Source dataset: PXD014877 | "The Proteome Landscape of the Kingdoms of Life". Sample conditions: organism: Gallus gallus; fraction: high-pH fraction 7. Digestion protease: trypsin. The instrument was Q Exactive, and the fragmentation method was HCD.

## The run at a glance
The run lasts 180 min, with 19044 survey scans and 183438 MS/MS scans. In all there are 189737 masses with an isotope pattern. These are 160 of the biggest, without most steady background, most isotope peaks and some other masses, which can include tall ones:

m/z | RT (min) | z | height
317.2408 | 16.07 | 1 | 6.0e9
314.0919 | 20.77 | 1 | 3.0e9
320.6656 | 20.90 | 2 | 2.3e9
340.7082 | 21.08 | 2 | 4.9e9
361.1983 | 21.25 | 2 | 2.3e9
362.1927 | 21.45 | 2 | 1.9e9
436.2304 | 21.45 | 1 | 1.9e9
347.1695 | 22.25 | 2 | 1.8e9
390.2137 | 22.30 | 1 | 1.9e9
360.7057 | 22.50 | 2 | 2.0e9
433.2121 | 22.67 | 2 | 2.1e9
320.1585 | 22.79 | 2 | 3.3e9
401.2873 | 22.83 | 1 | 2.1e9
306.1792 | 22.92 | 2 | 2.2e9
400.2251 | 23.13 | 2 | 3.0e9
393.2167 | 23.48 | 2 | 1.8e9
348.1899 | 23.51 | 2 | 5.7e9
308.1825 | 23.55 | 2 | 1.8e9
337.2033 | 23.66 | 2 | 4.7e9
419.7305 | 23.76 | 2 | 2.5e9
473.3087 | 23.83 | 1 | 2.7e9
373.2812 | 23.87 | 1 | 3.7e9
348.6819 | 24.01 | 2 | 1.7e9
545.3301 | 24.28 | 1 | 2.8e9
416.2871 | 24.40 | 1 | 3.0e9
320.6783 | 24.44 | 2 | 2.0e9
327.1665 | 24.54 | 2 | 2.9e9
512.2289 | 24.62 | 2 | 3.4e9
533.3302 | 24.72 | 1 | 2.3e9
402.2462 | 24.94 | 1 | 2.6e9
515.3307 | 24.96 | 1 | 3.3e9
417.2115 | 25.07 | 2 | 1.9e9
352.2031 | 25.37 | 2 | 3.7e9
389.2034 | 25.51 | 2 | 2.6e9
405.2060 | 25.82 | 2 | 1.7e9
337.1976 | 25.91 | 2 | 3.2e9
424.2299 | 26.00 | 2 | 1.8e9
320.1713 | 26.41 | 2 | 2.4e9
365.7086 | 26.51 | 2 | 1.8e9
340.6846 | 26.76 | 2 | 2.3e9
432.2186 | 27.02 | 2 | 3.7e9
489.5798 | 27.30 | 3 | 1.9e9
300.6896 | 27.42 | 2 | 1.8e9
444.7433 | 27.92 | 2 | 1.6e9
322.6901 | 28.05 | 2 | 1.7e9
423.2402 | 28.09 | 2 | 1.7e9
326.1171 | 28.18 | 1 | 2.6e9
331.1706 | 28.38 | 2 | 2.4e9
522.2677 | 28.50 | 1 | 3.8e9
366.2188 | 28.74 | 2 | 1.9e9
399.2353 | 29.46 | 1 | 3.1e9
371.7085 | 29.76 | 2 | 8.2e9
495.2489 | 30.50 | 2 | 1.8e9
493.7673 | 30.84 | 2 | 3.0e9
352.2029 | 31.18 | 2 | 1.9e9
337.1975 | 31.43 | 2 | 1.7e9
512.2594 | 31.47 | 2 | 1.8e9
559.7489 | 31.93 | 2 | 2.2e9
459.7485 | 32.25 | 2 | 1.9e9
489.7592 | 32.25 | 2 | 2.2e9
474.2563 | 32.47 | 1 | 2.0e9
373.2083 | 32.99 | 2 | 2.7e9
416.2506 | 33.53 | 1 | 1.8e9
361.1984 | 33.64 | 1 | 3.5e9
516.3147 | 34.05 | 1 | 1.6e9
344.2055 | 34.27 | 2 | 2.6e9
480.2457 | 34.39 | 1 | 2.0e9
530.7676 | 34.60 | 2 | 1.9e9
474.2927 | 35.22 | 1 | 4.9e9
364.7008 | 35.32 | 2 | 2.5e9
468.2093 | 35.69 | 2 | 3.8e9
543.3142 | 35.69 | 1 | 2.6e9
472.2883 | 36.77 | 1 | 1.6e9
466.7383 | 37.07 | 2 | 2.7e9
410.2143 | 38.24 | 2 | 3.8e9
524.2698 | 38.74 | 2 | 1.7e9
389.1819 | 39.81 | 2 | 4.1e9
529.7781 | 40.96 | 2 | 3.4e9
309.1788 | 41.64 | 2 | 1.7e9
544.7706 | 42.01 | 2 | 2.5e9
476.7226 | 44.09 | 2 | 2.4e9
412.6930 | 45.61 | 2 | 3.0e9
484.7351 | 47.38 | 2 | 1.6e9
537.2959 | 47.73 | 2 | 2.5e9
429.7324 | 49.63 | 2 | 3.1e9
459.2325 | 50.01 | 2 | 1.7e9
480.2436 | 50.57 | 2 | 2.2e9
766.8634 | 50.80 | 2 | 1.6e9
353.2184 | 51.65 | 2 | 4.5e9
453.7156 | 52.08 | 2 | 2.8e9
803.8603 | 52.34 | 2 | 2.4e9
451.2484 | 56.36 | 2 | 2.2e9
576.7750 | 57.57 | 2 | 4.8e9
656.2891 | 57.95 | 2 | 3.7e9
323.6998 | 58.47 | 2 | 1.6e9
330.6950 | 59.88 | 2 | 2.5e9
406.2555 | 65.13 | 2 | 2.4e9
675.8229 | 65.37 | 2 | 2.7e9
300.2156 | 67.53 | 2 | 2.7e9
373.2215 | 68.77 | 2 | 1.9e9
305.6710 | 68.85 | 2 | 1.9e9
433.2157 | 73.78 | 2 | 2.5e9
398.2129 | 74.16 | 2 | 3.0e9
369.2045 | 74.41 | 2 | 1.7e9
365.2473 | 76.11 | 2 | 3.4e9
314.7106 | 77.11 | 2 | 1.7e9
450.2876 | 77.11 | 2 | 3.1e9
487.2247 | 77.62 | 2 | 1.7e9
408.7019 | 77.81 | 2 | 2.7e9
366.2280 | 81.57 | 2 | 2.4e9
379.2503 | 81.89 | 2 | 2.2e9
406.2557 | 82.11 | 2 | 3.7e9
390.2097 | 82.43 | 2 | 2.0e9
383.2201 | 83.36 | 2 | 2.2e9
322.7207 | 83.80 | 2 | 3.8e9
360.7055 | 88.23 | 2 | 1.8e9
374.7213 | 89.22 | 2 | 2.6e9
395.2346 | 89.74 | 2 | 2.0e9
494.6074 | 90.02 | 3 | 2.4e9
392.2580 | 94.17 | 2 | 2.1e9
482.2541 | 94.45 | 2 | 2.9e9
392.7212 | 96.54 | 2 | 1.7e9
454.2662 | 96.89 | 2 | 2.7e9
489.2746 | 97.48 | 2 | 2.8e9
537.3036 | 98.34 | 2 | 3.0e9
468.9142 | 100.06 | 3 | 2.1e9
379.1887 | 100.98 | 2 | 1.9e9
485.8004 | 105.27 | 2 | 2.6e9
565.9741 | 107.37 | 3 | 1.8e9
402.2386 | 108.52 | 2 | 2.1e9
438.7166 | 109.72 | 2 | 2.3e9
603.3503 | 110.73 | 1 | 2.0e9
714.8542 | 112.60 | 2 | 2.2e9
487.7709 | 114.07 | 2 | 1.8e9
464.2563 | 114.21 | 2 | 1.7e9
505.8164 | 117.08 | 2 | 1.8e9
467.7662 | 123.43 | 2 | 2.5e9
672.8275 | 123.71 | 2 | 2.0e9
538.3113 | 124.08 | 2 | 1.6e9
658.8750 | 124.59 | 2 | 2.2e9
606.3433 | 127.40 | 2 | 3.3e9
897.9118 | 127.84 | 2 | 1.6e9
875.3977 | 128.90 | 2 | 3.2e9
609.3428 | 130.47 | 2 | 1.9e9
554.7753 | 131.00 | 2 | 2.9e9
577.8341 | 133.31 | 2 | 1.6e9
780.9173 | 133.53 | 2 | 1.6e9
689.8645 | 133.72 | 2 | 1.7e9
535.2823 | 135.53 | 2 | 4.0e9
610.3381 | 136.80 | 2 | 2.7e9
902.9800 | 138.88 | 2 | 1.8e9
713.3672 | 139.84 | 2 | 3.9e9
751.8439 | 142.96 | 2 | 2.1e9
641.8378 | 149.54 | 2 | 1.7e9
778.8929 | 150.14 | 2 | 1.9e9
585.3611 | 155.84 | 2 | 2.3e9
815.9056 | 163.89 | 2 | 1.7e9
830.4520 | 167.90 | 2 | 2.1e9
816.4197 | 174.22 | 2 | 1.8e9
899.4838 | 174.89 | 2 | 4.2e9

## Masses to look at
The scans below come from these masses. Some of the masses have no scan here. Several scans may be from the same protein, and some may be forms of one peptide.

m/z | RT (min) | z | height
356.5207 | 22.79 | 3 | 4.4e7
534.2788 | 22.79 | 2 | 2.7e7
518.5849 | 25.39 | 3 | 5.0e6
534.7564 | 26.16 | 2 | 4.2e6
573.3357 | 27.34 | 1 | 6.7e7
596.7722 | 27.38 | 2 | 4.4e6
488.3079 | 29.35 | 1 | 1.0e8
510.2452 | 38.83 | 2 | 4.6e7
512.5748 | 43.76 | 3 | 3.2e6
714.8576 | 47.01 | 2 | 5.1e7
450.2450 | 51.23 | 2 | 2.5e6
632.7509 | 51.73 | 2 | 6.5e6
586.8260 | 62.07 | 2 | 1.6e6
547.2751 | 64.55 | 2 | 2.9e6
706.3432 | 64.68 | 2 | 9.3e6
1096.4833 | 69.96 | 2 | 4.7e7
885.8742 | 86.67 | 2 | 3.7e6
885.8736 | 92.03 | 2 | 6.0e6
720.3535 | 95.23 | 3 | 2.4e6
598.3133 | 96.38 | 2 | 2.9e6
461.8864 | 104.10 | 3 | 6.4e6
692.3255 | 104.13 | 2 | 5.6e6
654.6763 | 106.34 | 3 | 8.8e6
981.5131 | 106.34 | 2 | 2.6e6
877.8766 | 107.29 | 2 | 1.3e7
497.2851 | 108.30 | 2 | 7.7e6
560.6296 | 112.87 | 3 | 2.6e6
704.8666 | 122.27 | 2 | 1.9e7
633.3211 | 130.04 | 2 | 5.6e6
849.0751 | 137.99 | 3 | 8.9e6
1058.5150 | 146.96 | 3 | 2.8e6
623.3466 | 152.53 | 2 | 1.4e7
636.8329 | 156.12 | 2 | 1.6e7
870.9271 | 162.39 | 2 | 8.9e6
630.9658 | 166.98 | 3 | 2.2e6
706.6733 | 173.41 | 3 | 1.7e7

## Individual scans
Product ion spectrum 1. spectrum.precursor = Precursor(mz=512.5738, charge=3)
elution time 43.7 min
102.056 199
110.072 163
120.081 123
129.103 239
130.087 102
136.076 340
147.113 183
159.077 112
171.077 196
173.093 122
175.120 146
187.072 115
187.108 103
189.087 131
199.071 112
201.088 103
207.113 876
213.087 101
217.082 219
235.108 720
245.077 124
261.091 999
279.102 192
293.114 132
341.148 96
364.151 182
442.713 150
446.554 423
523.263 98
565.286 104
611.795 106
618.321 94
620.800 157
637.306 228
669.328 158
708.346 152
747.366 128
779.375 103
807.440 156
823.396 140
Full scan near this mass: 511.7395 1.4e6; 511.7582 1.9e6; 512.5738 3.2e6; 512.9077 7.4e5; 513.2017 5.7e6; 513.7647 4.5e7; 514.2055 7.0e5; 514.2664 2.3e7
Assigned peaks: [(147.113, "y1"), (618.321, "y5"), (747.366, "y6"), (442.713, "y7^2"), (620.800, "y10^2"), (669.328, "y11^2"), (446.554, "y11^3"), (199.071, "b2"), (129.103, "y1-18"), (130.087, "y1-17"), (611.795, "y10-18^2"), (171.077, "a2"), (341.148, "internal-PEN"), (102.056, "immonium E"), (110.072, "immonium H")]
Match: (-17.03)-QSPENIHEAEDRK, probability 0.99
Protein: Golgin A2 (GOLGA2, A0A8V1AF62)
Apparently also in the isolation window: EDAANNYAR [z=2] - y1 175.120, b2 245.077, y4 523.263, y5 637.306, y6 708.346, y7 779.375

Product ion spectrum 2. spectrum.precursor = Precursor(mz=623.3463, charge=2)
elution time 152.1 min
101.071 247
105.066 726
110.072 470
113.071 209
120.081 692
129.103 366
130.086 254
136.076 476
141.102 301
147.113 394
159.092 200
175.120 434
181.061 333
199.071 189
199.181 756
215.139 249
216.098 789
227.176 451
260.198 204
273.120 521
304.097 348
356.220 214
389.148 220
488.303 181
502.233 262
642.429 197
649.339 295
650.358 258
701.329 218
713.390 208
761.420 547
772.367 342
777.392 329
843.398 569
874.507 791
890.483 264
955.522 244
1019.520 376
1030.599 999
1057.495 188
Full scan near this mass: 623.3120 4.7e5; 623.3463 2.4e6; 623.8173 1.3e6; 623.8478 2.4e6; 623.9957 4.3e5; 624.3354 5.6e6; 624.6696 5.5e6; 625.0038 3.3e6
Assigned peaks: [(175.120, "y1"), (649.339, "y5"), (777.392, "y6"), (890.483, "y7"), (1019.520, "y8"), (227.176, "b2"), (356.220, "b3"), (955.522, "y8-64"), (199.181, "a2"), (101.071, "immonium Q")]
Match: LLELQDLVM(+15.99)R, probability 0.99
Protein: Golgin A2 (GOLGA2, A0A8V1AF62)

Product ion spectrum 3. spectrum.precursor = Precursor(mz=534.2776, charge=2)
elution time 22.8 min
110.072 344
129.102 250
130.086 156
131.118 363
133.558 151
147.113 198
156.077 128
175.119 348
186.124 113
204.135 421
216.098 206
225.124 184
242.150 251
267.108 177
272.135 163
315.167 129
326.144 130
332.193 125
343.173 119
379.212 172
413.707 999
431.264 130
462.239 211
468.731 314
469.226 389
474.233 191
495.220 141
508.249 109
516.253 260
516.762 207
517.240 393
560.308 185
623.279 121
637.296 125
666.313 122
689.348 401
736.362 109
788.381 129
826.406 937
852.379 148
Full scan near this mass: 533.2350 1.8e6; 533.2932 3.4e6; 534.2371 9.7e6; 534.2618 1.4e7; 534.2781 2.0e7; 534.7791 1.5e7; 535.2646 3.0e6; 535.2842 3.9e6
Assigned peaks: [(147.113, "y1"), (204.135, "y2"), (332.193, "y3"), (431.264, "y4"), (560.308, "y5"), (689.348, "y6"), (826.406, "y7"), (413.707, "y7^2"), (242.150, "b2"), (379.212, "b3"), (508.249, "b4"), (637.296, "b5"), (736.362, "b6"), (129.102, "y1-18"), (130.086, "y1-17"), (186.124, "y2-18"), (315.167, "y3-17"), (468.731, "y8-18^2"), (469.226, "y8-17^2"), (225.124, "b2-17"), (267.108, "internal-HE"), (495.220, "internal-HEEV"), (110.072, "immonium H")]
Match: LQHEEVQGK, probability 0.99
Protein: Golgin A2 (GOLGA2, A0A8V1AF62)

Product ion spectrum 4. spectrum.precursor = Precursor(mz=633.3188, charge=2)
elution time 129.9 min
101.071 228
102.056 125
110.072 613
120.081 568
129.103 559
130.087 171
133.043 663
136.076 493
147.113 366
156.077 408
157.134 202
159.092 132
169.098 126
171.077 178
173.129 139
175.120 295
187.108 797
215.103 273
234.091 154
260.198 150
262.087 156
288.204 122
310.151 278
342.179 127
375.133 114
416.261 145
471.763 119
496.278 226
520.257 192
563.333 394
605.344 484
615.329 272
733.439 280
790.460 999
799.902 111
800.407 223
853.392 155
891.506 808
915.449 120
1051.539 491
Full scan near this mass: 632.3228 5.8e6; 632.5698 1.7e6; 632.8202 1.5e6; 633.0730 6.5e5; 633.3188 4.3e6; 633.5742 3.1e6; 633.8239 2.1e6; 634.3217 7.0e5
Assigned peaks: [(175.120, "y1"), (288.204, "y2"), (416.261, "y3"), (563.333, "y4"), (733.439, "y6"), (790.460, "y7"), (891.506, "y8"), (1051.539, "y9"), (215.103, "b2"), (375.133, "b3"), (187.108, "a2"), (234.091, "internal-C(+57.02)T-28"), (262.087, "internal-C(+57.02)T"), (101.071, "immonium Q"), (120.081, "immonium F"), (133.043, "immonium C(cam)")]
Match: DVC(+57.02)TGGIFQLR, probability 0.99
Protein: Kinesin family member 13B (KIF13B, A0A8V0YGI0)

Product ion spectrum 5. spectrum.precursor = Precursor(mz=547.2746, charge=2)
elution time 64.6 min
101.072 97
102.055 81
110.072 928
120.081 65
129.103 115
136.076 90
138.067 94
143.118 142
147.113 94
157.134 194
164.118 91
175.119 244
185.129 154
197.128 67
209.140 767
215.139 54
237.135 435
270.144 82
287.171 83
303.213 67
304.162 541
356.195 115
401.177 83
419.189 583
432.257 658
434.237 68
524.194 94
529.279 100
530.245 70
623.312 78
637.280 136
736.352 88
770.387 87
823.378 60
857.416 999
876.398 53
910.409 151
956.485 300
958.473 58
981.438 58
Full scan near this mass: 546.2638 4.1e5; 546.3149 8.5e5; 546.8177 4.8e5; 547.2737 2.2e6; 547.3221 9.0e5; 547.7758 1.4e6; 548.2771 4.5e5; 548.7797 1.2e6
Assigned peaks: [(175.119, "y1"), (623.312, "y5"), (770.387, "y6"), (857.416, "y7"), (956.485, "y8"), (237.135, "b2"), (356.195, "y3-17"), (209.140, "a2"), (110.072, "immonium H"), (120.081, "immonium F"), (136.076, "immonium Y")]
Match: HVSFSYPTR, probability 0.99
Protein: Mitochondrial potassium channel ATP-binding subunit (ABCB8, A0A8V1AF39)

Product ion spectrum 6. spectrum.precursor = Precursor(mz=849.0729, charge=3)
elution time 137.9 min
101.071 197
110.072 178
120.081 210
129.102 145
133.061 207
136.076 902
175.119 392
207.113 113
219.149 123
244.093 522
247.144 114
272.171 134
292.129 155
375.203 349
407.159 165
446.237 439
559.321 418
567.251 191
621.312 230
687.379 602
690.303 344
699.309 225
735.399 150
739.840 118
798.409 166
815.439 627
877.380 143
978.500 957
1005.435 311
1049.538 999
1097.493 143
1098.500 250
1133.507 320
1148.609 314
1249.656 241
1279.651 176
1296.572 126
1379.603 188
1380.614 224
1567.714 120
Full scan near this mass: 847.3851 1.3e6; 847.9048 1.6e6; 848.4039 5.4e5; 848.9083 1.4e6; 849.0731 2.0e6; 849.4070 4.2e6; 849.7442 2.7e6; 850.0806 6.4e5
Assigned peaks: [(175.119, "y1"), (375.203, "y3"), (446.237, "y4"), (559.321, "y5"), (687.379, "y6"), (815.439, "y7"), (978.500, "y8"), (1049.538, "y9"), (1148.609, "y10"), (1249.656, "y11"), (244.093, "b2"), (407.159, "b3"), (877.380, "b7"), (1005.435, "b8"), (1133.507, "b9"), (567.251, "b9^2"), (1296.572, "b10"), (699.309, "b11^2"), (1567.714, "b13"), (798.409, "y7-17"), (1379.603, "b11-18"), (690.303, "b11-18^2"), (739.840, "b12-18^2"), (292.129, "internal-QY"), (101.071, "immonium Q"), (110.072, "immonium H"), (136.076, "immonium Y"), (1380.614, "b11-18 isotope")]
Match: DQYYGHLQQYTVAYQQLAAER, probability 0.99
Protein: Golgin A2 (GOLGA2, A0A8V1AF62)

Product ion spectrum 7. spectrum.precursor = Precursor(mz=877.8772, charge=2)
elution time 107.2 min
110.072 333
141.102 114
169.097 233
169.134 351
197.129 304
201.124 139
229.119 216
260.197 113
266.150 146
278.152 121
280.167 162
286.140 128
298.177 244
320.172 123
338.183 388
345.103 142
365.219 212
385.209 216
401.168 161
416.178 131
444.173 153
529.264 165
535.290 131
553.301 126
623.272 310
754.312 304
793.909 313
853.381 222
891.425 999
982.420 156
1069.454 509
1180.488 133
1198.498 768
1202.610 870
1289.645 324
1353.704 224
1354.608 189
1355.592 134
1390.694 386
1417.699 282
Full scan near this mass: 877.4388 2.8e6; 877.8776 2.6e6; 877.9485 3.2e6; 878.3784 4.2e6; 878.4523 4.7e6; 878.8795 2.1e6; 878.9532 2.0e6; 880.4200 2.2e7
Assigned peaks: [(278.152, "y2"), (623.272, "y5"), (754.312, "y6"), (853.381, "y7"), (982.420, "y8"), (1069.454, "y9"), (1198.498, "y10"), (229.119, "b2"), (286.140, "b3"), (401.168, "b4"), (1180.488, "y10-18"), (201.124, "a2"), (345.103, "internal-DGDG")]
Match: LDGDGVESEVMSEEMK, probability 0.99
Protein: Golgin A2 (GOLGA2, A0A8V1AF62)

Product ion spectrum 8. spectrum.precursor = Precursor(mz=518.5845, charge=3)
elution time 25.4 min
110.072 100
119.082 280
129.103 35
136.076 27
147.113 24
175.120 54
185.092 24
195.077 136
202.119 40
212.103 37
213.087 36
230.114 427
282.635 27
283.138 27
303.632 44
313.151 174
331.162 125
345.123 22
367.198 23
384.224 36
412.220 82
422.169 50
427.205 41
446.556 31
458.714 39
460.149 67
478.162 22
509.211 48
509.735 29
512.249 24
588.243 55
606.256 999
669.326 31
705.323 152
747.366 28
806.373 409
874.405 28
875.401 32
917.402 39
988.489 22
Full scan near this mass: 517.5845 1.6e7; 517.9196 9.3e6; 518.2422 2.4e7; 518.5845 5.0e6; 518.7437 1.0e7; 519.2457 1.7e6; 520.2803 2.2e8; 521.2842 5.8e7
Assigned peaks: nothing assigned
Match: unidentified

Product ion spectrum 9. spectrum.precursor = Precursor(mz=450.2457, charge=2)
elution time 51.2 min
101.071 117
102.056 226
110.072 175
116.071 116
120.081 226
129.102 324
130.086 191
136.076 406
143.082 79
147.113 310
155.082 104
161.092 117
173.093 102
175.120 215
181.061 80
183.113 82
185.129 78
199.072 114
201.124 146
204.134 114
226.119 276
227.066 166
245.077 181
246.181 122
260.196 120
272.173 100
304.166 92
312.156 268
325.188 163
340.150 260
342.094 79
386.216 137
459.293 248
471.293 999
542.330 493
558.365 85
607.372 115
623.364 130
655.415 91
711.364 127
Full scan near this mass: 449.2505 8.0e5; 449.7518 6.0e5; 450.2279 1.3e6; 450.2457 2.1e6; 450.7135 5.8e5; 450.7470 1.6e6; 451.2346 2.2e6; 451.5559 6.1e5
Assigned peaks: [(147.113, "y1"), (260.196, "y2"), (471.293, "y4"), (542.330, "y5"), (129.102, "y1-18"), (130.086, "y1-17"), (340.150, "b3-18"), (102.056, "a1"), (201.124, "a2"), (325.188, "internal-PNL")]
Match: EVEAPNLK, probability 0.80
Protein: Disease resistance protein At4g27190-like leucine-rich repeats domain-containing protein (LOC123051153, A0A3B6D8F5, Triticum aestivum), if the peptide is right

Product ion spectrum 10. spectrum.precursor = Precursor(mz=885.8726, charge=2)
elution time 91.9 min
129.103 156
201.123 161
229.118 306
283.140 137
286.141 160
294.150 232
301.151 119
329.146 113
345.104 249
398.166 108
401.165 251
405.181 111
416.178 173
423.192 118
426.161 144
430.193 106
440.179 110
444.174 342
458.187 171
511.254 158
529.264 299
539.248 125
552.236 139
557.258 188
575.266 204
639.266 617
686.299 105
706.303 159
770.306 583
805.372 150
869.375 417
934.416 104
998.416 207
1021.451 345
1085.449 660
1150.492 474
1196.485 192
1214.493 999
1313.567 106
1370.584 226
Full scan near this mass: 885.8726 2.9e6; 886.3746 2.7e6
Against scan 7, the neutral mass is about 15.99 Da heavier. The peaks in common include scan 7's b2, b3 and b4. Moved by the same mass: scan 7's y2 to 294.150, y5 to 639.266, y6 to 770.306, y7 to 869.375, y8 to 998.416.
Assigned peaks: [(294.150, "y2"), (423.192, "y3"), (552.236, "y4"), (639.266, "y5"), (770.306, "y6"), (869.375, "y7"), (998.416, "y8"), (1085.449, "y9"), (1214.493, "y10"), (1313.567, "y11"), (1370.584, "y12"), (229.118, "b2"), (286.141, "b3"), (401.165, "b4"), (458.187, "b5"), (557.258, "b6"), (686.299, "b7"), (129.103, "y1-18"), (405.181, "y3-18"), (575.266, "y5-64"), (805.372, "y7-64"), (934.416, "y8-64"), (1021.451, "y9-64"), (1150.492, "y10-64"), (1196.485, "y10-18"), (440.179, "b5-18"), (539.248, "b6-18"), (201.123, "a2"), (430.193, "a5"), (529.264, "a6"), (329.146, "internal-GDGV"), (345.104, "internal-DGDG")]
Match: LDGDGVESEVMSEEM(+15.99)K, probability 0.99
Protein: Golgin A2 (GOLGA2, A0A8V1AF62)

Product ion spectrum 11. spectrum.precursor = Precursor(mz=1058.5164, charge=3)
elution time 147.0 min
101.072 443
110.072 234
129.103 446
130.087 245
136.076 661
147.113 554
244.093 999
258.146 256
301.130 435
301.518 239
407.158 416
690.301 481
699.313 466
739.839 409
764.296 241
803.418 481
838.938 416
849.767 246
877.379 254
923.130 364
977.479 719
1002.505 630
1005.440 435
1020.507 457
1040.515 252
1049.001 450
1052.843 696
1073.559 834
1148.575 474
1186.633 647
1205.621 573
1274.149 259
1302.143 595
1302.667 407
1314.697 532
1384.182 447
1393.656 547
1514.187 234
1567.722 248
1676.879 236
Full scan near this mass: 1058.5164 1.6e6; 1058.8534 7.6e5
Assigned peaks: [(147.113, "y1"), (1002.505, "y8"), (1073.559, "y9"), (1186.633, "y10"), (1314.697, "y11"), (803.418, "y13^2"), (1676.879, "y14"), (838.938, "y14^2"), (1020.507, "y17^2"), (1148.575, "y19^2"), (1302.143, "y22^2"), (244.093, "b2"), (407.158, "b3"), (764.296, "b6"), (877.379, "b7"), (1005.440, "b8"), (699.313, "b11^2"), (1567.722, "b13"), (129.103, "y1-18"), (130.087, "y1-17"), (258.146, "y2-17"), (690.301, "b11-18^2"), (739.839, "b12-18^2"), (101.072, "immonium Q"), (110.072, "immonium H"), (136.076, "immonium Y")]
Match: DQYYGHLQQYTVAYQQLAAEREELQK via the M+1 peak, probability 0.85 or DQYYGHLQQ(+0.98)YTVAYQQLAAEREELQK, probability 0.15
Either deamidation, or the instrument picked a heavier isotope.
Protein: Golgin A2 (GOLGA2, A0A8V1AF62)

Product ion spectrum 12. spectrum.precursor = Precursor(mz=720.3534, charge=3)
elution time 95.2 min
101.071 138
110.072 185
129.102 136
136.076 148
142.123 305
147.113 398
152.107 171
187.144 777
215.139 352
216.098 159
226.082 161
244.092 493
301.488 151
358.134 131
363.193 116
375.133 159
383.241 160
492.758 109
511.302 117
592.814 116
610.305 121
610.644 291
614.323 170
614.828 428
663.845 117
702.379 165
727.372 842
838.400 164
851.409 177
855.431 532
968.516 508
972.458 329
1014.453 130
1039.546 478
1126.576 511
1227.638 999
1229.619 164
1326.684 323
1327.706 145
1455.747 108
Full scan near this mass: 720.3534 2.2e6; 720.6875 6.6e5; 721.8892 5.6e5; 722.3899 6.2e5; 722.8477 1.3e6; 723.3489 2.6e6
Assigned peaks: [(147.113, "y1"), (383.241, "y3"), (511.302, "y4"), (727.372, "y6"), (855.431, "y7"), (968.516, "y8"), (1039.546, "y9"), (1126.576, "y10"), (1227.638, "y11"), (614.323, "y11^2"), (1326.684, "y12"), (663.845, "y12^2"), (1455.747, "y13"), (972.458, "y17^2"), (215.139, "b2"), (129.102, "y1-18"), (838.400, "y7-17"), (1014.453, "b9-18"), (187.144, "a2"), (216.098, "internal-TN"), (226.082, "internal-NE-18"), (244.092, "internal-NE"), (358.134, "internal-NEN"), (375.133, "internal-ENM"), (101.071, "immonium Q"), (110.072, "immonium H"), (614.828, "y11^2 isotope")]
Match: LTNENMEVTSALQSEQHVK via the M+1 peak, probability 0.99
Protein: Golgin A2 (GOLGA2, A0A8V1AF62)

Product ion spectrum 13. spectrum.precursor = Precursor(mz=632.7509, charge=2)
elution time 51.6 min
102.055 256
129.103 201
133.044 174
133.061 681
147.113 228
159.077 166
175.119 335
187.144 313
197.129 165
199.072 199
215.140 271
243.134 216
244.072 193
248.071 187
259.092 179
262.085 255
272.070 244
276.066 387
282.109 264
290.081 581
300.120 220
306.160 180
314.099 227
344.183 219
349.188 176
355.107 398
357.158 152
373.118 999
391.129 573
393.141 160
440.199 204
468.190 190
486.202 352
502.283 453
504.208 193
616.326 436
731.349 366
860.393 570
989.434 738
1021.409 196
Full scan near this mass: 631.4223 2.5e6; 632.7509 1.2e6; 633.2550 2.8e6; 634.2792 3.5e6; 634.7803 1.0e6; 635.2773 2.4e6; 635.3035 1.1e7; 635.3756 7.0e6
Assigned peaks: [(175.119, "y1"), (306.160, "y2"), (502.283, "y4"), (616.326, "y5"), (731.349, "y6"), (860.393, "y7"), (989.434, "y8"), (276.066, "b2"), (248.071, "a2"), (102.055, "immonium E"), (133.044, "immonium C(cam)")]
Match: DC(+57.02)EEDNPVMR, probability 0.99
Protein: Kinesin family member 13B (KIF13B, A0A8V0YGI0)

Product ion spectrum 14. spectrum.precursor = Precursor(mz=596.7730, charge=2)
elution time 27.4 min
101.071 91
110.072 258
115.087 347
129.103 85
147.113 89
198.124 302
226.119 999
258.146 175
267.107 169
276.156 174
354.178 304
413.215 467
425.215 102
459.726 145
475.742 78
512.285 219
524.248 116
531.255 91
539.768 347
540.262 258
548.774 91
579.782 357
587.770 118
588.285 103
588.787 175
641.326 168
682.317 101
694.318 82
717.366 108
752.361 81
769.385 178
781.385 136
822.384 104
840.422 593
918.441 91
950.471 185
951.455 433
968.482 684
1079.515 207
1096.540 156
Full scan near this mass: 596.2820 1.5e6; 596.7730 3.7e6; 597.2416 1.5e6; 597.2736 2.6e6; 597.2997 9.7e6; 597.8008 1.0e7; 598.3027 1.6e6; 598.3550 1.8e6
Assigned peaks: [(717.366, "y8"), (101.071, "a1"), (587.770, "prec-18^2")]
Match: QSMESAGQAAGR, probability 0.60 or GQENDHVHEK, probability 0.15
Different peptides fit this precursor.
Protein: Kinesin family member 13B (KIF13B, A0A8V0YGI0), if the peptide is right

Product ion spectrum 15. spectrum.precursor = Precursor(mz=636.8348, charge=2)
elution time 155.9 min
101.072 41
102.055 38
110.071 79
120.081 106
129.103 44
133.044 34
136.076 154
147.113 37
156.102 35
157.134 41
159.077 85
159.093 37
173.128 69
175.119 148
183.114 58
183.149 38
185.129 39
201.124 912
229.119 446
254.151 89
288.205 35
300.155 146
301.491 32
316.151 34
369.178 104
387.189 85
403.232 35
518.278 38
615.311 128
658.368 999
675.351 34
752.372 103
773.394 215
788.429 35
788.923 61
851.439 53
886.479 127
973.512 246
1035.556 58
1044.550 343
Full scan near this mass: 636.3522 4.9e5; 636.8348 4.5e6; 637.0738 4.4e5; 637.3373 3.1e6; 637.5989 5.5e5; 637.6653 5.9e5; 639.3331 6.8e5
Assigned peaks: [(175.119, "y1"), (288.205, "y2"), (658.368, "y5"), (773.394, "y6"), (886.479, "y7"), (973.512, "y8"), (1044.550, "y9"), (229.119, "b2"), (300.155, "b3"), (387.189, "b4"), (369.178, "b4-18"), (201.124, "a2"), (157.134, "internal-IA-28"), (159.077, "internal-AS"), (185.129, "internal-IA"), (316.151, "internal-SLD"), (159.093, "immonium W")]
Match: DIASLDPSWLR, probability 0.99
Protein: Mitochondrial potassium channel ATP-binding subunit (ABCB8, A0A8V1AF39)

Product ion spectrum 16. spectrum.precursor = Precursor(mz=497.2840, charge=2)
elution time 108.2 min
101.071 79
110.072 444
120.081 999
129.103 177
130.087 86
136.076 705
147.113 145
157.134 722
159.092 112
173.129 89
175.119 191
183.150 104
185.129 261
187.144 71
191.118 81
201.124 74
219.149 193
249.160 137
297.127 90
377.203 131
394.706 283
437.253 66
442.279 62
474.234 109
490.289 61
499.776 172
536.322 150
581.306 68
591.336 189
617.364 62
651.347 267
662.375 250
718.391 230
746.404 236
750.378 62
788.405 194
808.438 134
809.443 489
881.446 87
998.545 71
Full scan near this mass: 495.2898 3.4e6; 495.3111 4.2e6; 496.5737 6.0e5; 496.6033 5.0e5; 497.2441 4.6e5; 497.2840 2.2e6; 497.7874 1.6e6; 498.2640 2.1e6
Assigned peaks: [(147.113, "y1"), (377.203, "y3"), (490.289, "y4"), (591.336, "y5"), (662.375, "y6"), (809.443, "y7"), (185.129, "b2"), (617.364, "b6"), (129.103, "y1-18"), (130.087, "y1-17"), (157.134, "a2"), (120.081, "immonium F")]
Match: ALFATLTEK, probability 0.99
Protein: U3 small nucleolar RNA-associated protein 15 homolog (UTP15, Q5F3D7)

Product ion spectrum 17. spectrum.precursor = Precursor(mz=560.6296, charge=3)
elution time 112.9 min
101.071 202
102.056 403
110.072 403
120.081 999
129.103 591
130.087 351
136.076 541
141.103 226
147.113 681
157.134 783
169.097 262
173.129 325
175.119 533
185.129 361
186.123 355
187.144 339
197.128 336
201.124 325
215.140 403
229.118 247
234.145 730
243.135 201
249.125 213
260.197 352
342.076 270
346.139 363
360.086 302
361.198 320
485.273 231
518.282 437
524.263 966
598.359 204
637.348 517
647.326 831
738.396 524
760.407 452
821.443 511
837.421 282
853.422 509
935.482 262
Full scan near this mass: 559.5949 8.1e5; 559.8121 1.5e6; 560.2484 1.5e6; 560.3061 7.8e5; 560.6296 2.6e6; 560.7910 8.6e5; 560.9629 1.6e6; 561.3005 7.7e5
Assigned peaks: [(175.119, "y1"), (361.198, "y2"), (524.263, "y3"), (637.348, "y4"), (738.396, "y5"), (853.422, "y6"), (485.273, "b4"), (598.359, "b5"), (101.071, "immonium Q"), (102.056, "immonium E"), (136.076, "immonium Y")]
Match: LGEK(+57.02)ITQDTLYWR, probability 0.45 or (+57.02)-LGEKITQDTLYWR, probability 0.20 or LGE(+57.02)KITQDTLYWR, probability 0.05
Localization is not certain.
Protein: U3 small nucleolar RNA-associated protein 15 homolog (UTP15, Q5F3D7), if the peptide is right

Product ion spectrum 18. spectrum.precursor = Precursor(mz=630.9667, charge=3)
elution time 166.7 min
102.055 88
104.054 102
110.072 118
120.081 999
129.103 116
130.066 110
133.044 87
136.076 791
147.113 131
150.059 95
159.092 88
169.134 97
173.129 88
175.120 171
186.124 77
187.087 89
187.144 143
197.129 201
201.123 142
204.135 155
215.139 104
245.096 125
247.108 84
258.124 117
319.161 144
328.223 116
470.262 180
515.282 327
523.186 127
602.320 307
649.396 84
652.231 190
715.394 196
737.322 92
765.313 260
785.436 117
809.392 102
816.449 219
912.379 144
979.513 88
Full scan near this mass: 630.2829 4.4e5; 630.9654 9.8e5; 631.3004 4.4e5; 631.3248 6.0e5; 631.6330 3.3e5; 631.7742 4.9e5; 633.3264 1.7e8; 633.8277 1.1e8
Assigned peaks: [(147.113, "y1"), (204.135, "y2"), (319.161, "y3"), (515.282, "y5"), (602.320, "y6"), (715.394, "y7"), (816.449, "y8"), (979.513, "y9"), (245.096, "b2"), (523.186, "b4"), (652.231, "b5"), (765.313, "b6"), (912.379, "b7"), (129.103, "y1-18"), (186.124, "y2-18"), (737.322, "a6"), (169.134, "internal-PV-28"), (173.129, "internal-LS-28"), (187.144, "internal-TL-28"), (197.129, "internal-PV"), (201.123, "internal-LS"), (215.139, "internal-TL"), (102.055, "immonium E"), (104.054, "immonium M"), (120.081, "immonium F"), (136.076, "immonium Y")]
Match: PM(+15.99)YDEIFYTLSPVDGK, probability 0.99
Protein: EH domain-containing protein 3 (EHD3, Q9NZN3, Homo sapiens)

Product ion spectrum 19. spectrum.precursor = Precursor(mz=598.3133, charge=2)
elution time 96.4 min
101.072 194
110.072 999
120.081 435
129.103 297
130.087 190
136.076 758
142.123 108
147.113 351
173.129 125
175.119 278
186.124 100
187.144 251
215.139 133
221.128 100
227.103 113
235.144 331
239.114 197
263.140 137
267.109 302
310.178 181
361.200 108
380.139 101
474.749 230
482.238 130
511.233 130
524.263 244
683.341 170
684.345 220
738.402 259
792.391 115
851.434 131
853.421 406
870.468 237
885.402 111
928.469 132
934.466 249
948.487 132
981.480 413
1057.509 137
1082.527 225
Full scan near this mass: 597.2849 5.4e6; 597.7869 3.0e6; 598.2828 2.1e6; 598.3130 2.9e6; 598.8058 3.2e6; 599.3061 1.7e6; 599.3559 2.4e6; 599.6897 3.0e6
Assigned peaks: [(175.119, "y1"), (361.200, "y2"), (524.263, "y3"), (738.402, "y5"), (853.421, "y6"), (981.480, "y7"), (1082.527, "y8"), (215.139, "b2"), (482.238, "y7-18^2"), (187.144, "a2"), (101.072, "immonium Q"), (136.076, "immonium Y")]
Match: ITQDTLYWR, probability 0.90
Protein: U3 small nucleolar RNA-associated protein 15 homolog (UTP15, Q5F3D7)

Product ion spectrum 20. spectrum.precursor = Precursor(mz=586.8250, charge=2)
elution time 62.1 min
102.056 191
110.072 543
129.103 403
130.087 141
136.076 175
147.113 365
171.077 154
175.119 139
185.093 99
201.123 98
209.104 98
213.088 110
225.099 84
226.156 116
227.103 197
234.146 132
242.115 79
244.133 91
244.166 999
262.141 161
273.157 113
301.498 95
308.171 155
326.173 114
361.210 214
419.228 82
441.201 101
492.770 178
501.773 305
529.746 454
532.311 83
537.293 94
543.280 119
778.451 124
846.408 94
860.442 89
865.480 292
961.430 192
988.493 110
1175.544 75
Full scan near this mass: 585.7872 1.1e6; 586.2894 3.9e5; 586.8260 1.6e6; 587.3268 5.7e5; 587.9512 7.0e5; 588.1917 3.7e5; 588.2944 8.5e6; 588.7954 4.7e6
Assigned peaks: nothing assigned
Match: no confident match

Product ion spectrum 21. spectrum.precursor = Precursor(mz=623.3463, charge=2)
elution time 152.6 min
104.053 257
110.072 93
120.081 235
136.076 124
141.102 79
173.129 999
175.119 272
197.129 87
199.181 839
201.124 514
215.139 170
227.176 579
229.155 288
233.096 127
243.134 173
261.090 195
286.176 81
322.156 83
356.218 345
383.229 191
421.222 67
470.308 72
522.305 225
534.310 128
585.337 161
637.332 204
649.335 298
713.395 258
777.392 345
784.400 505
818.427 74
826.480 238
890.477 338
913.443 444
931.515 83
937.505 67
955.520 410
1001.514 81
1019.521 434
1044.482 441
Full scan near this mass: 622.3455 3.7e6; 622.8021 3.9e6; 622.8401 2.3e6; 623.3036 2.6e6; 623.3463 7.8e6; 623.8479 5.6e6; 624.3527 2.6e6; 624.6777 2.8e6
Same precursor as scan 2. The peaks in common include that scan's b2, b3, y1, y5, y6, y7 and y8.
Assigned peaks: [(175.119, "y1"), (322.156, "y2"), (421.222, "y3"), (534.310, "y4"), (649.335, "y5"), (777.392, "y6"), (890.477, "y7"), (1019.521, "y8"), (227.176, "b2"), (356.218, "b3"), (470.308, "y4-64"), (585.337, "y5-64"), (713.395, "y6-64"), (826.480, "y7-64"), (955.520, "y8-64"), (1001.514, "y8-18"), (199.181, "a2"), (104.053, "immonium M")]
Match: LLELQDLVM(+15.99)R, probability 0.99
Protein: Golgin A2 (GOLGA2, A0A8V1AF62)

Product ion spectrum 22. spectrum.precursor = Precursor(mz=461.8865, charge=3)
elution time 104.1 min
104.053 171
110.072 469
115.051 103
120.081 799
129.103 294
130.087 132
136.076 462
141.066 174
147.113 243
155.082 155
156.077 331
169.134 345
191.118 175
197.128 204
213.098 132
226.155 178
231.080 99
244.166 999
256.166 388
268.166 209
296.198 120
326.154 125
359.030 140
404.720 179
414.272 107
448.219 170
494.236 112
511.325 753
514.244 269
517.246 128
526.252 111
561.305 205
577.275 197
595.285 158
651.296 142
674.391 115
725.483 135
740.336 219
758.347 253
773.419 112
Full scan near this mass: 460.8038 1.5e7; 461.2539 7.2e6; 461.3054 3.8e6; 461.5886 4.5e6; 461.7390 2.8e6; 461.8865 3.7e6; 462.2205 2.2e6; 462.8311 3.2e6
Assigned peaks: [(156.077, "y1"), (213.098, "y2"), (514.244, "y5"), (651.296, "y6"), (326.154, "y6^2"), (526.252, "y10^2"), (115.051, "b2"), (517.246, "y10-18^2"), (577.275, "b12-18^2"), (110.072, "immonium H"), (120.081, "immonium F")]
Match: GGAFEGTLHGPFGH, probability 0.90
Protein: EH domain-containing protein 3 (EHD3, Q9NZN3, Homo sapiens)

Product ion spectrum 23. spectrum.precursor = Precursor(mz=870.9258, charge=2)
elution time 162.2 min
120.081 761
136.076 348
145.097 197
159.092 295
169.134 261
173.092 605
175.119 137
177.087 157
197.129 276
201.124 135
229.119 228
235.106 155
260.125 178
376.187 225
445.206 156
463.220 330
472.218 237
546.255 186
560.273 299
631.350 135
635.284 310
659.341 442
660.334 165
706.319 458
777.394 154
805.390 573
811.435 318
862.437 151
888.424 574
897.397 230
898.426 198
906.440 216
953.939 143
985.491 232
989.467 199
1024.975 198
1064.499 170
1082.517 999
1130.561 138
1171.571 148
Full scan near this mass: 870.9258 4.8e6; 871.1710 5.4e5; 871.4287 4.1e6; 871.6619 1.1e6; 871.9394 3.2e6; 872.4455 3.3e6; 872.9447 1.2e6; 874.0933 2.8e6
Assigned peaks: [(177.087, "y2"), (1082.517, "y10"), (229.119, "b2"), (376.187, "b3"), (463.220, "b4"), (560.273, "b5"), (659.341, "b6"), (1130.561, "b10"), (260.125, "y3-18"), (1064.499, "y10-18"), (445.206, "b4-18"), (201.124, "a2"), (631.350, "a6"), (145.097, "internal-TA-28"), (169.134, "internal-PV-28"), (173.092, "internal-TA"), (197.129, "internal-PV"), (235.106, "internal-FS"), (472.218, "internal-PPYN"), (635.284, "internal-PPYNY"), (706.319, "internal-PPYNYA"), (120.081, "immonium F"), (136.076, "immonium Y")]
Match: IDFSPVPPYNYAVTAS, probability 0.99
Protein: U3 small nucleolar RNA-associated protein 15 homolog (UTP15, Q5F3D7)

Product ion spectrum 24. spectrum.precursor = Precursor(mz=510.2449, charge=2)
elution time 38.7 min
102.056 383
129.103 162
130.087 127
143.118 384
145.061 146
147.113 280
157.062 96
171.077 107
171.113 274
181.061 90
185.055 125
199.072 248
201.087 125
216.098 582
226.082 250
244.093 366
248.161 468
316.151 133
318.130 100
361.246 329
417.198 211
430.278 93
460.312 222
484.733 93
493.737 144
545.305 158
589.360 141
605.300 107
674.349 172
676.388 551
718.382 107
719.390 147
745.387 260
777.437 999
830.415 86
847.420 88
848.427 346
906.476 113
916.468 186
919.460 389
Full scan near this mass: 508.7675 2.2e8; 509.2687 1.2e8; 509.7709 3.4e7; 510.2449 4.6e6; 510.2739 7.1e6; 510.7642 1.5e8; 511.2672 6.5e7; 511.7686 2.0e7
Assigned peaks: [(430.278, "y4"), (545.305, "y5"), (674.349, "y6"), (745.387, "y7"), (145.061, "b2"), (102.056, "immonium E")]
Match: SGEAEDLAAR via the M+1 peak, probability 0.90
Protein: Golgin A2 (GOLGA2, A0A8V1AF62)

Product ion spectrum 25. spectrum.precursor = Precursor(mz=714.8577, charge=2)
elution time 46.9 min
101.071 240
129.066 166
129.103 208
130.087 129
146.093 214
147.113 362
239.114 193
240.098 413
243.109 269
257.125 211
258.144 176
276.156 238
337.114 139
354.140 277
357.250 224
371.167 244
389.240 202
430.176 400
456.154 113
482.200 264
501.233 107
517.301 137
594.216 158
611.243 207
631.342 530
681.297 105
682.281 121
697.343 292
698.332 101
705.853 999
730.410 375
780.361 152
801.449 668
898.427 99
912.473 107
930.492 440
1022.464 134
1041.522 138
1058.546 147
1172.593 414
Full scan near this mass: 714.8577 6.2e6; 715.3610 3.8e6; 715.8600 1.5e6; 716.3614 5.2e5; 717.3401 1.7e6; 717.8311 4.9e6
Assigned peaks: [(147.113, "y1"), (276.156, "y2"), (389.240, "y3"), (517.301, "y4"), (631.342, "y5"), (730.410, "y6"), (801.449, "y7"), (930.492, "y8"), (1058.546, "y9"), (1172.593, "y10"), (257.125, "b2"), (371.167, "b3"), (129.103, "y1-18"), (130.087, "y1-17"), (258.144, "y2-18"), (912.473, "y8-18"), (1041.522, "y9-17"), (239.114, "b2-18"), (240.098, "b2-17"), (354.140, "b3-17"), (482.200, "b4-17"), (611.243, "b5-17"), (681.297, "b6-18"), (682.281, "b6-17"), (780.361, "b7-18"), (1022.464, "b9-18"), (101.071, "a1"), (705.853, "prec-18^2"), (243.109, "internal-QN")]
Match: QQNQEAVNQLEK, probability 0.99
Protein: Golgin A2 (GOLGA2, A0A8V1AF62)

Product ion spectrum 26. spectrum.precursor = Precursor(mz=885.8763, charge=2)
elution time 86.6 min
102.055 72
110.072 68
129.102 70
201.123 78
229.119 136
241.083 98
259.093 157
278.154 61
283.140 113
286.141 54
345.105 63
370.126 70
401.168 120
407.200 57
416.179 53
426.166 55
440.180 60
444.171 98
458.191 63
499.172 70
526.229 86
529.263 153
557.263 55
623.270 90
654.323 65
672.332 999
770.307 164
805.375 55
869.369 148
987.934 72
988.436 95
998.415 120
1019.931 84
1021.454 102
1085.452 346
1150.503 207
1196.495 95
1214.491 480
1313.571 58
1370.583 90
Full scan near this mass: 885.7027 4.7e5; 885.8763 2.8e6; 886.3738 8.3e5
The same precursor as scan 10, but 5 min earlier. A modification may sit on another residue here, which would move the fragments between the two sites. The peaks in common include scan 10's b6, y6, y7, y8, y9, y10, y11 and y12.
Assigned peaks: [(278.154, "y2"), (407.200, "y3"), (623.270, "y5"), (770.307, "y6"), (869.369, "y7"), (998.415, "y8"), (1085.452, "y9"), (1214.491, "y10"), (1313.571, "y11"), (1370.583, "y12"), (229.119, "b2"), (286.141, "b3"), (401.168, "b4"), (458.191, "b5"), (557.263, "b6"), (129.102, "y1-18"), (805.375, "y7-64"), (1021.454, "y9-64"), (1150.503, "y10-64"), (1196.495, "y10-18"), (440.180, "b5-18"), (201.123, "a2"), (529.263, "a6"), (241.083, "internal-EE-18"), (259.093, "internal-EE"), (345.105, "internal-DGDG"), (102.055, "immonium E")]
Match: LDGDGVESEVM(+15.99)SEEMK, probability 0.99
Protein: Golgin A2 (GOLGA2, A0A8V1AF62)

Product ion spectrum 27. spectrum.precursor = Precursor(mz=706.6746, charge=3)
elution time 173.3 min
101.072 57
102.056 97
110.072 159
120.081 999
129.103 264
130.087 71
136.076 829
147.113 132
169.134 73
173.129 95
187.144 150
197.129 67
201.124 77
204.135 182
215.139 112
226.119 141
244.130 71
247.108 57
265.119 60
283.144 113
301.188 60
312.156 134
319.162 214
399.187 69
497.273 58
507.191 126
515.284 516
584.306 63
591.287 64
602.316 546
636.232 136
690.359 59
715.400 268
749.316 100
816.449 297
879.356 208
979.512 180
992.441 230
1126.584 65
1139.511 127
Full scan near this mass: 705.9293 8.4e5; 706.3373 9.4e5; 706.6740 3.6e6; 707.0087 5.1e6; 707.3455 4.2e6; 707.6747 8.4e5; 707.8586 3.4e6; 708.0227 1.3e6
Compared with scan 18, the neutral mass is about 227.12 Da heavier. Recurring here: that scan's y1, y2, y3, y5, y6, y7, y8 and y9. Moved by the same mass: scan 18's b5 to 879.356 (b7 here), b6 to 992.441 (b8 here), b7 to 1139.511 (b9 here).
Assigned peaks: [(147.113, "y1"), (204.135, "y2"), (319.162, "y3"), (515.284, "y5"), (602.316, "y6"), (715.400, "y7"), (816.449, "y8"), (979.512, "y9"), (1126.584, "y10"), (244.130, "b2"), (879.356, "b7"), (992.441, "b8"), (1139.511, "b9"), (129.103, "y1-18"), (130.087, "y1-17"), (497.273, "y5-18"), (584.306, "y6-18"), (226.119, "b2-18"), (169.134, "internal-PV-28"), (173.129, "internal-LS-28"), (187.144, "internal-TL-28"), (197.129, "internal-PV"), (201.124, "internal-LS"), (215.139, "internal-TL"), (247.108, "internal-YT-18"), (265.119, "internal-YT"), (312.156, "internal-PVD"), (399.187, "internal-SPVD"), (507.191, "internal-PMYD"), (636.232, "internal-PMYDE"), (749.316, "internal-PMYDEI"), (102.056, "immonium E"), (120.081, "immonium F"), (136.076, "immonium Y")]
Match: DKPMYDEIFYTLSPVDGK, probability 0.99
Protein: EH domain-containing protein 3 (EHD3, Q9NZN3, Homo sapiens)

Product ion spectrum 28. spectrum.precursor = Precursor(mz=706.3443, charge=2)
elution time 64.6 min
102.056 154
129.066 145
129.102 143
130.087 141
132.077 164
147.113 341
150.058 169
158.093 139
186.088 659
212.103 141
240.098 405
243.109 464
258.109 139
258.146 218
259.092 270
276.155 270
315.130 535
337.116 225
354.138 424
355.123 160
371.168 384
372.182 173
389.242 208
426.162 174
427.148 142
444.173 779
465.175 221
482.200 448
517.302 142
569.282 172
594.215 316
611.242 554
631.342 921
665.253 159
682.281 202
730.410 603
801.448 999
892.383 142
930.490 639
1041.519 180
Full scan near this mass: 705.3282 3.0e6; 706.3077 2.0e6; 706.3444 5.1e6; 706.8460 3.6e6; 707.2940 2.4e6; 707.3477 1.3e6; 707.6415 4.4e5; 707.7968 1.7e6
Against scan 25, the neutral mass is about 17.03 Da lighter. Recurring here: scan 25's y1, y2, y3, y4, y5, y6, y7 and y8. Moved by the same mass: scan 25's b2 to 240.098, b3 to 354.138.
Assigned peaks: [(147.113, "y1"), (276.155, "y2"), (389.242, "y3"), (517.302, "y4"), (631.342, "y5"), (730.410, "y6"), (801.448, "y7"), (930.490, "y8"), (240.098, "b2"), (354.138, "b3"), (482.200, "b4"), (611.242, "b5"), (682.281, "b6"), (129.102, "y1-18"), (130.087, "y1-17"), (258.146, "y2-18"), (1041.519, "y9-17"), (337.116, "b3-17"), (465.175, "b4-17"), (594.215, "b5-17"), (665.253, "b6-17"), (212.103, "a2"), (243.109, "internal-QN"), (258.109, "internal-QE"), (371.168, "internal-QNQ"), (102.056, "immonium E")]
Match: (-17.03)-QQNQEAVNQLEK, probability 0.99
Protein: Golgin A2 (GOLGA2, A0A8V1AF62)

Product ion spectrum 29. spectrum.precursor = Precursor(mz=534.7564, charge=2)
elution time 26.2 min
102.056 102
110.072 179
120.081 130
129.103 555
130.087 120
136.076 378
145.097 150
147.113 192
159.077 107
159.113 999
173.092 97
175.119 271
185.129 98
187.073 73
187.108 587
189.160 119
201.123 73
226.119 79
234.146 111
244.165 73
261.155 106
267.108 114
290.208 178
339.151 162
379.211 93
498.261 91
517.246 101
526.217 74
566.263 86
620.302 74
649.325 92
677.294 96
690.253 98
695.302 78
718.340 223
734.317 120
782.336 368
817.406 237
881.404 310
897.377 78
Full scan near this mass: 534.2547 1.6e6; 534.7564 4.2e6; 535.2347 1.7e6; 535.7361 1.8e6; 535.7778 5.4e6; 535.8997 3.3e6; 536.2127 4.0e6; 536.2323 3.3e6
Assigned peaks: [(147.113, "y1"), (566.263, "y5"), (695.302, "y6"), (782.336, "y7"), (881.404, "y8"), (187.108, "b2"), (129.103, "y1-18"), (130.087, "y1-17"), (677.294, "y6-18"), (339.151, "y6-18^2"), (718.340, "y7-64"), (817.406, "y8-64"), (159.113, "a2"), (159.077, "internal-SA"), (102.056, "immonium E")]
Match: SVVSENSAM(+15.99)K via the M+1 peak, probability 0.99
Protein: Golgin A2 (GOLGA2, A0A8V1AF62)

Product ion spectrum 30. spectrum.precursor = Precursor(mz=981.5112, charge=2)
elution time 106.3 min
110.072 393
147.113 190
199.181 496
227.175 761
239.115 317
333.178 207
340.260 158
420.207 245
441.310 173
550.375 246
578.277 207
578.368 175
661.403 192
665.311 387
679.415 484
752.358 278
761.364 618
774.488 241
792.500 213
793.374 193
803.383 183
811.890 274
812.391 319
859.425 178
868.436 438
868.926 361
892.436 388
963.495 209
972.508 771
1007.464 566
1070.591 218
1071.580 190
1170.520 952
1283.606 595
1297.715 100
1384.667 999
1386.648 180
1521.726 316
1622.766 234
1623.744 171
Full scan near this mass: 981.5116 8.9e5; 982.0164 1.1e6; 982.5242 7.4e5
Assigned peaks: [(147.113, "y1"), (333.178, "y3"), (420.207, "y4"), (578.277, "y6"), (665.311, "y7"), (793.374, "y8"), (892.436, "y9"), (1007.464, "y10"), (1170.520, "y11"), (1283.606, "y12"), (1384.667, "y13"), (1521.726, "y14"), (761.364, "y14^2"), (1622.766, "y15"), (811.890, "y15^2"), (868.436, "y16^2"), (227.175, "b2"), (340.260, "b3"), (441.310, "b4"), (578.368, "b5"), (679.415, "b6"), (792.500, "b7"), (1070.591, "b9"), (1297.715, "b11"), (752.358, "y14-18^2"), (803.383, "y15-17^2"), (859.425, "y16-18^2"), (661.403, "b6-18"), (774.488, "b7-18"), (199.181, "a2"), (550.375, "a5"), (972.508, "prec-18^2"), (239.115, "internal-TH"), (110.072, "immonium H"), (812.391, "y15^2 isotope")]
Match: IILTHTLYDVQSGTSGEK, probability 0.99
Protein: Kinesin family member 13B (KIF13B, A0A8V0YGI0)

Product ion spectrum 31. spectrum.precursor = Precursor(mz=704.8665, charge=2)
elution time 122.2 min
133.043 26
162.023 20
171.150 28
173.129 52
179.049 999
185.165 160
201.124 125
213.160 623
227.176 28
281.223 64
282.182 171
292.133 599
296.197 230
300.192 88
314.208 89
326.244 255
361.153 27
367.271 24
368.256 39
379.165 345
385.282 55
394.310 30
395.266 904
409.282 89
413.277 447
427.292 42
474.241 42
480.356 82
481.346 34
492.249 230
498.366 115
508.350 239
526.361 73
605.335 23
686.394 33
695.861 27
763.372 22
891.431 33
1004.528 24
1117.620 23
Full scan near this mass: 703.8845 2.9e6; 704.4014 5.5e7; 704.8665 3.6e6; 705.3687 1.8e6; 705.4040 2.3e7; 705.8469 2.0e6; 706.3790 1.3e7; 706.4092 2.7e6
Assigned peaks: [(763.372, "y6"), (891.431, "y7"), (1004.528, "y8"), (1117.620, "y9"), (292.133, "b2"), (695.861, "prec-18^2")]
Match: QYLLQTQLMDR, probability 0.90
Protein: Golgin A2 (GOLGA2, A0A8V1AF62)

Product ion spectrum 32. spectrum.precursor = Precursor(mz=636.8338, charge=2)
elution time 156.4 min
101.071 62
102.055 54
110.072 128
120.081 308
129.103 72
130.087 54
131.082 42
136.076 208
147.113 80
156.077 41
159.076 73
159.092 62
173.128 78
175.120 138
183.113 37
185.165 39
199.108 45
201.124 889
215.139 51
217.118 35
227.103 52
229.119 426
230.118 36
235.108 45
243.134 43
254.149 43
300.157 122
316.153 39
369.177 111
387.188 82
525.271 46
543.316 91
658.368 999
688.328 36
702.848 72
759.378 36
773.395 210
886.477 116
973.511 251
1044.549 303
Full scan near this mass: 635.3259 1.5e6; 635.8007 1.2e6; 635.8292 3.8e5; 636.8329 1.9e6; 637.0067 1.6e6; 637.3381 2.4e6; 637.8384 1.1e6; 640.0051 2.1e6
The same precursor as scan 15. The peaks in common include that scan's b3, b4, y1, y5, y6, y7, y8 and y9.
Assigned peaks: [(175.120, "y1"), (658.368, "y5"), (773.395, "y6"), (886.477, "y7"), (973.511, "y8"), (1044.549, "y9"), (229.119, "b2"), (300.157, "b3"), (387.188, "b4"), (369.177, "b4-18"), (201.124, "a2"), (131.082, "internal-AS-28"), (159.076, "internal-AS"), (316.153, "internal-SLD"), (159.092, "immonium W")]
Match: DIASLDPSWLR, probability 0.99
Protein: Mitochondrial potassium channel ATP-binding subunit (ABCB8, A0A8V1AF39)

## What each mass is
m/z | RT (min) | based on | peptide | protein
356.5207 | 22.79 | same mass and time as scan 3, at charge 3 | LQHEEVQGK | GOLGA2
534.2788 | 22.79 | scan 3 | LQHEEVQGK | GOLGA2
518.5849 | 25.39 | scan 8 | not assigned | -
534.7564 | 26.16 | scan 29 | SVVSENSAM(+15.99)K via the M+1 peak | GOLGA2
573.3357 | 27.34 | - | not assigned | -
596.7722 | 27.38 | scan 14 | QSMESAGQAAGR (uncertain) | KIF13B, if the peptide is right
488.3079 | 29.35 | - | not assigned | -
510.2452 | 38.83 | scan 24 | SGEAEDLAAR via the M+1 peak | GOLGA2
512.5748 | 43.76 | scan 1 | (-17.03)-QSPENIHEAEDRK | GOLGA2
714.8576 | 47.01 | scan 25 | QQNQEAVNQLEK | GOLGA2
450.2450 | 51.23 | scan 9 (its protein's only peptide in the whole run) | EVEAPNLK (uncertain) | Disease resistance protein At4g27190-like leucine-rich repeats domain-containing protein (A0A3B6D8F5), if the peptide is right (rests on one peptide)
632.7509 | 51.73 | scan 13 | DC(+57.02)EEDNPVMR | KIF13B
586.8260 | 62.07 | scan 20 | not assigned | -
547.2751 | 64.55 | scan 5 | HVSFSYPTR | ABCB8
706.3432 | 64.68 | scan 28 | (-17.03)-QQNQEAVNQLEK | GOLGA2
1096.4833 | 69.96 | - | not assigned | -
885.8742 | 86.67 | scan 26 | LDGDGVESEVM(+15.99)SEEMK | GOLGA2
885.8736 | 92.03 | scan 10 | LDGDGVESEVMSEEM(+15.99)K | GOLGA2
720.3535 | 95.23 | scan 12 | LTNENMEVTSALQSEQHVK via the M+1 peak | GOLGA2
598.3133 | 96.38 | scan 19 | ITQDTLYWR | UTP15
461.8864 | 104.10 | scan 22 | GGAFEGTLHGPFGH | EHD3
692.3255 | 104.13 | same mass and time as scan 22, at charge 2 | GGAFEGTLHGPFGH | EHD3
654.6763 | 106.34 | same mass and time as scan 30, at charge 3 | IILTHTLYDVQSGTSGEK | KIF13B
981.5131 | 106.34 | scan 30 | IILTHTLYDVQSGTSGEK | KIF13B
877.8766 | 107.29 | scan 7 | LDGDGVESEVMSEEMK | GOLGA2
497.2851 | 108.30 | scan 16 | ALFATLTEK | UTP15
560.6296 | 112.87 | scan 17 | LGEK(+57.02)ITQDTLYWR (only a guess) | UTP15, if the peptide is right
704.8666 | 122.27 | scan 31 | QYLLQTQLMDR | GOLGA2
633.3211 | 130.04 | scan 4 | DVC(+57.02)TGGIFQLR | KIF13B
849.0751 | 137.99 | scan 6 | DQYYGHLQQYTVAYQQLAAER | GOLGA2
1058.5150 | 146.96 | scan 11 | DQYYGHLQQYTVAYQQLAAEREELQK via the M+1 peak | GOLGA2
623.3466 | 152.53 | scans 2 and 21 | LLELQDLVM(+15.99)R | GOLGA2
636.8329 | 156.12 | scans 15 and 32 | DIASLDPSWLR | ABCB8
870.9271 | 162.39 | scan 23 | IDFSPVPPYNYAVTAS | UTP15
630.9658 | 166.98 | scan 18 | PM(+15.99)YDEIFYTLSPVDGK | EHD3
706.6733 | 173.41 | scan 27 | DKPMYDEIFYTLSPVDGK | EHD3

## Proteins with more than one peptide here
- Scans 1, 2, 3, 6, 7, 10, 11, 12, 21, 24, 25, 26, 28, 29 and 31: 11 peptides of Golgin A2 (GOLGA2, A0A8V1AF62). These scans cover residues 53-65, 142-153, 205-214, 280-289, 519-537, 573-618, 664-679 and 842-851 of its 978 residues.
- Scans 4, 13 and 30: 3 peptides of Kinesin family member 13B (KIF13B, A0A8V0YGI0). These scans cover residues 229-246, 773-782 and 1015-1025 of its 1957 residues. Scan 14 may belong here too.
- Scans 5, 15 and 32: 2 peptides of Mitochondrial potassium channel ATP-binding subunit (ABCB8, A0A8V1AF39). These scans cover residues 488-496 and 549-559 of its 730 residues.
- Scans 16, 19 and 23: 3 peptides of U3 small nucleolar RNA-associated protein 15 homolog (UTP15, Q5F3D7). These scans cover residues 19-27, 44-59 and 489-497 of its 520 residues. Scan 17 may belong here too.
- Scans 18, 22 and 27: 3 peptides of EH domain-containing protein 3 (EHD3, Q9NZN3, Homo sapiens). These scans cover residues 411-424 and 444-461 of its 535 residues.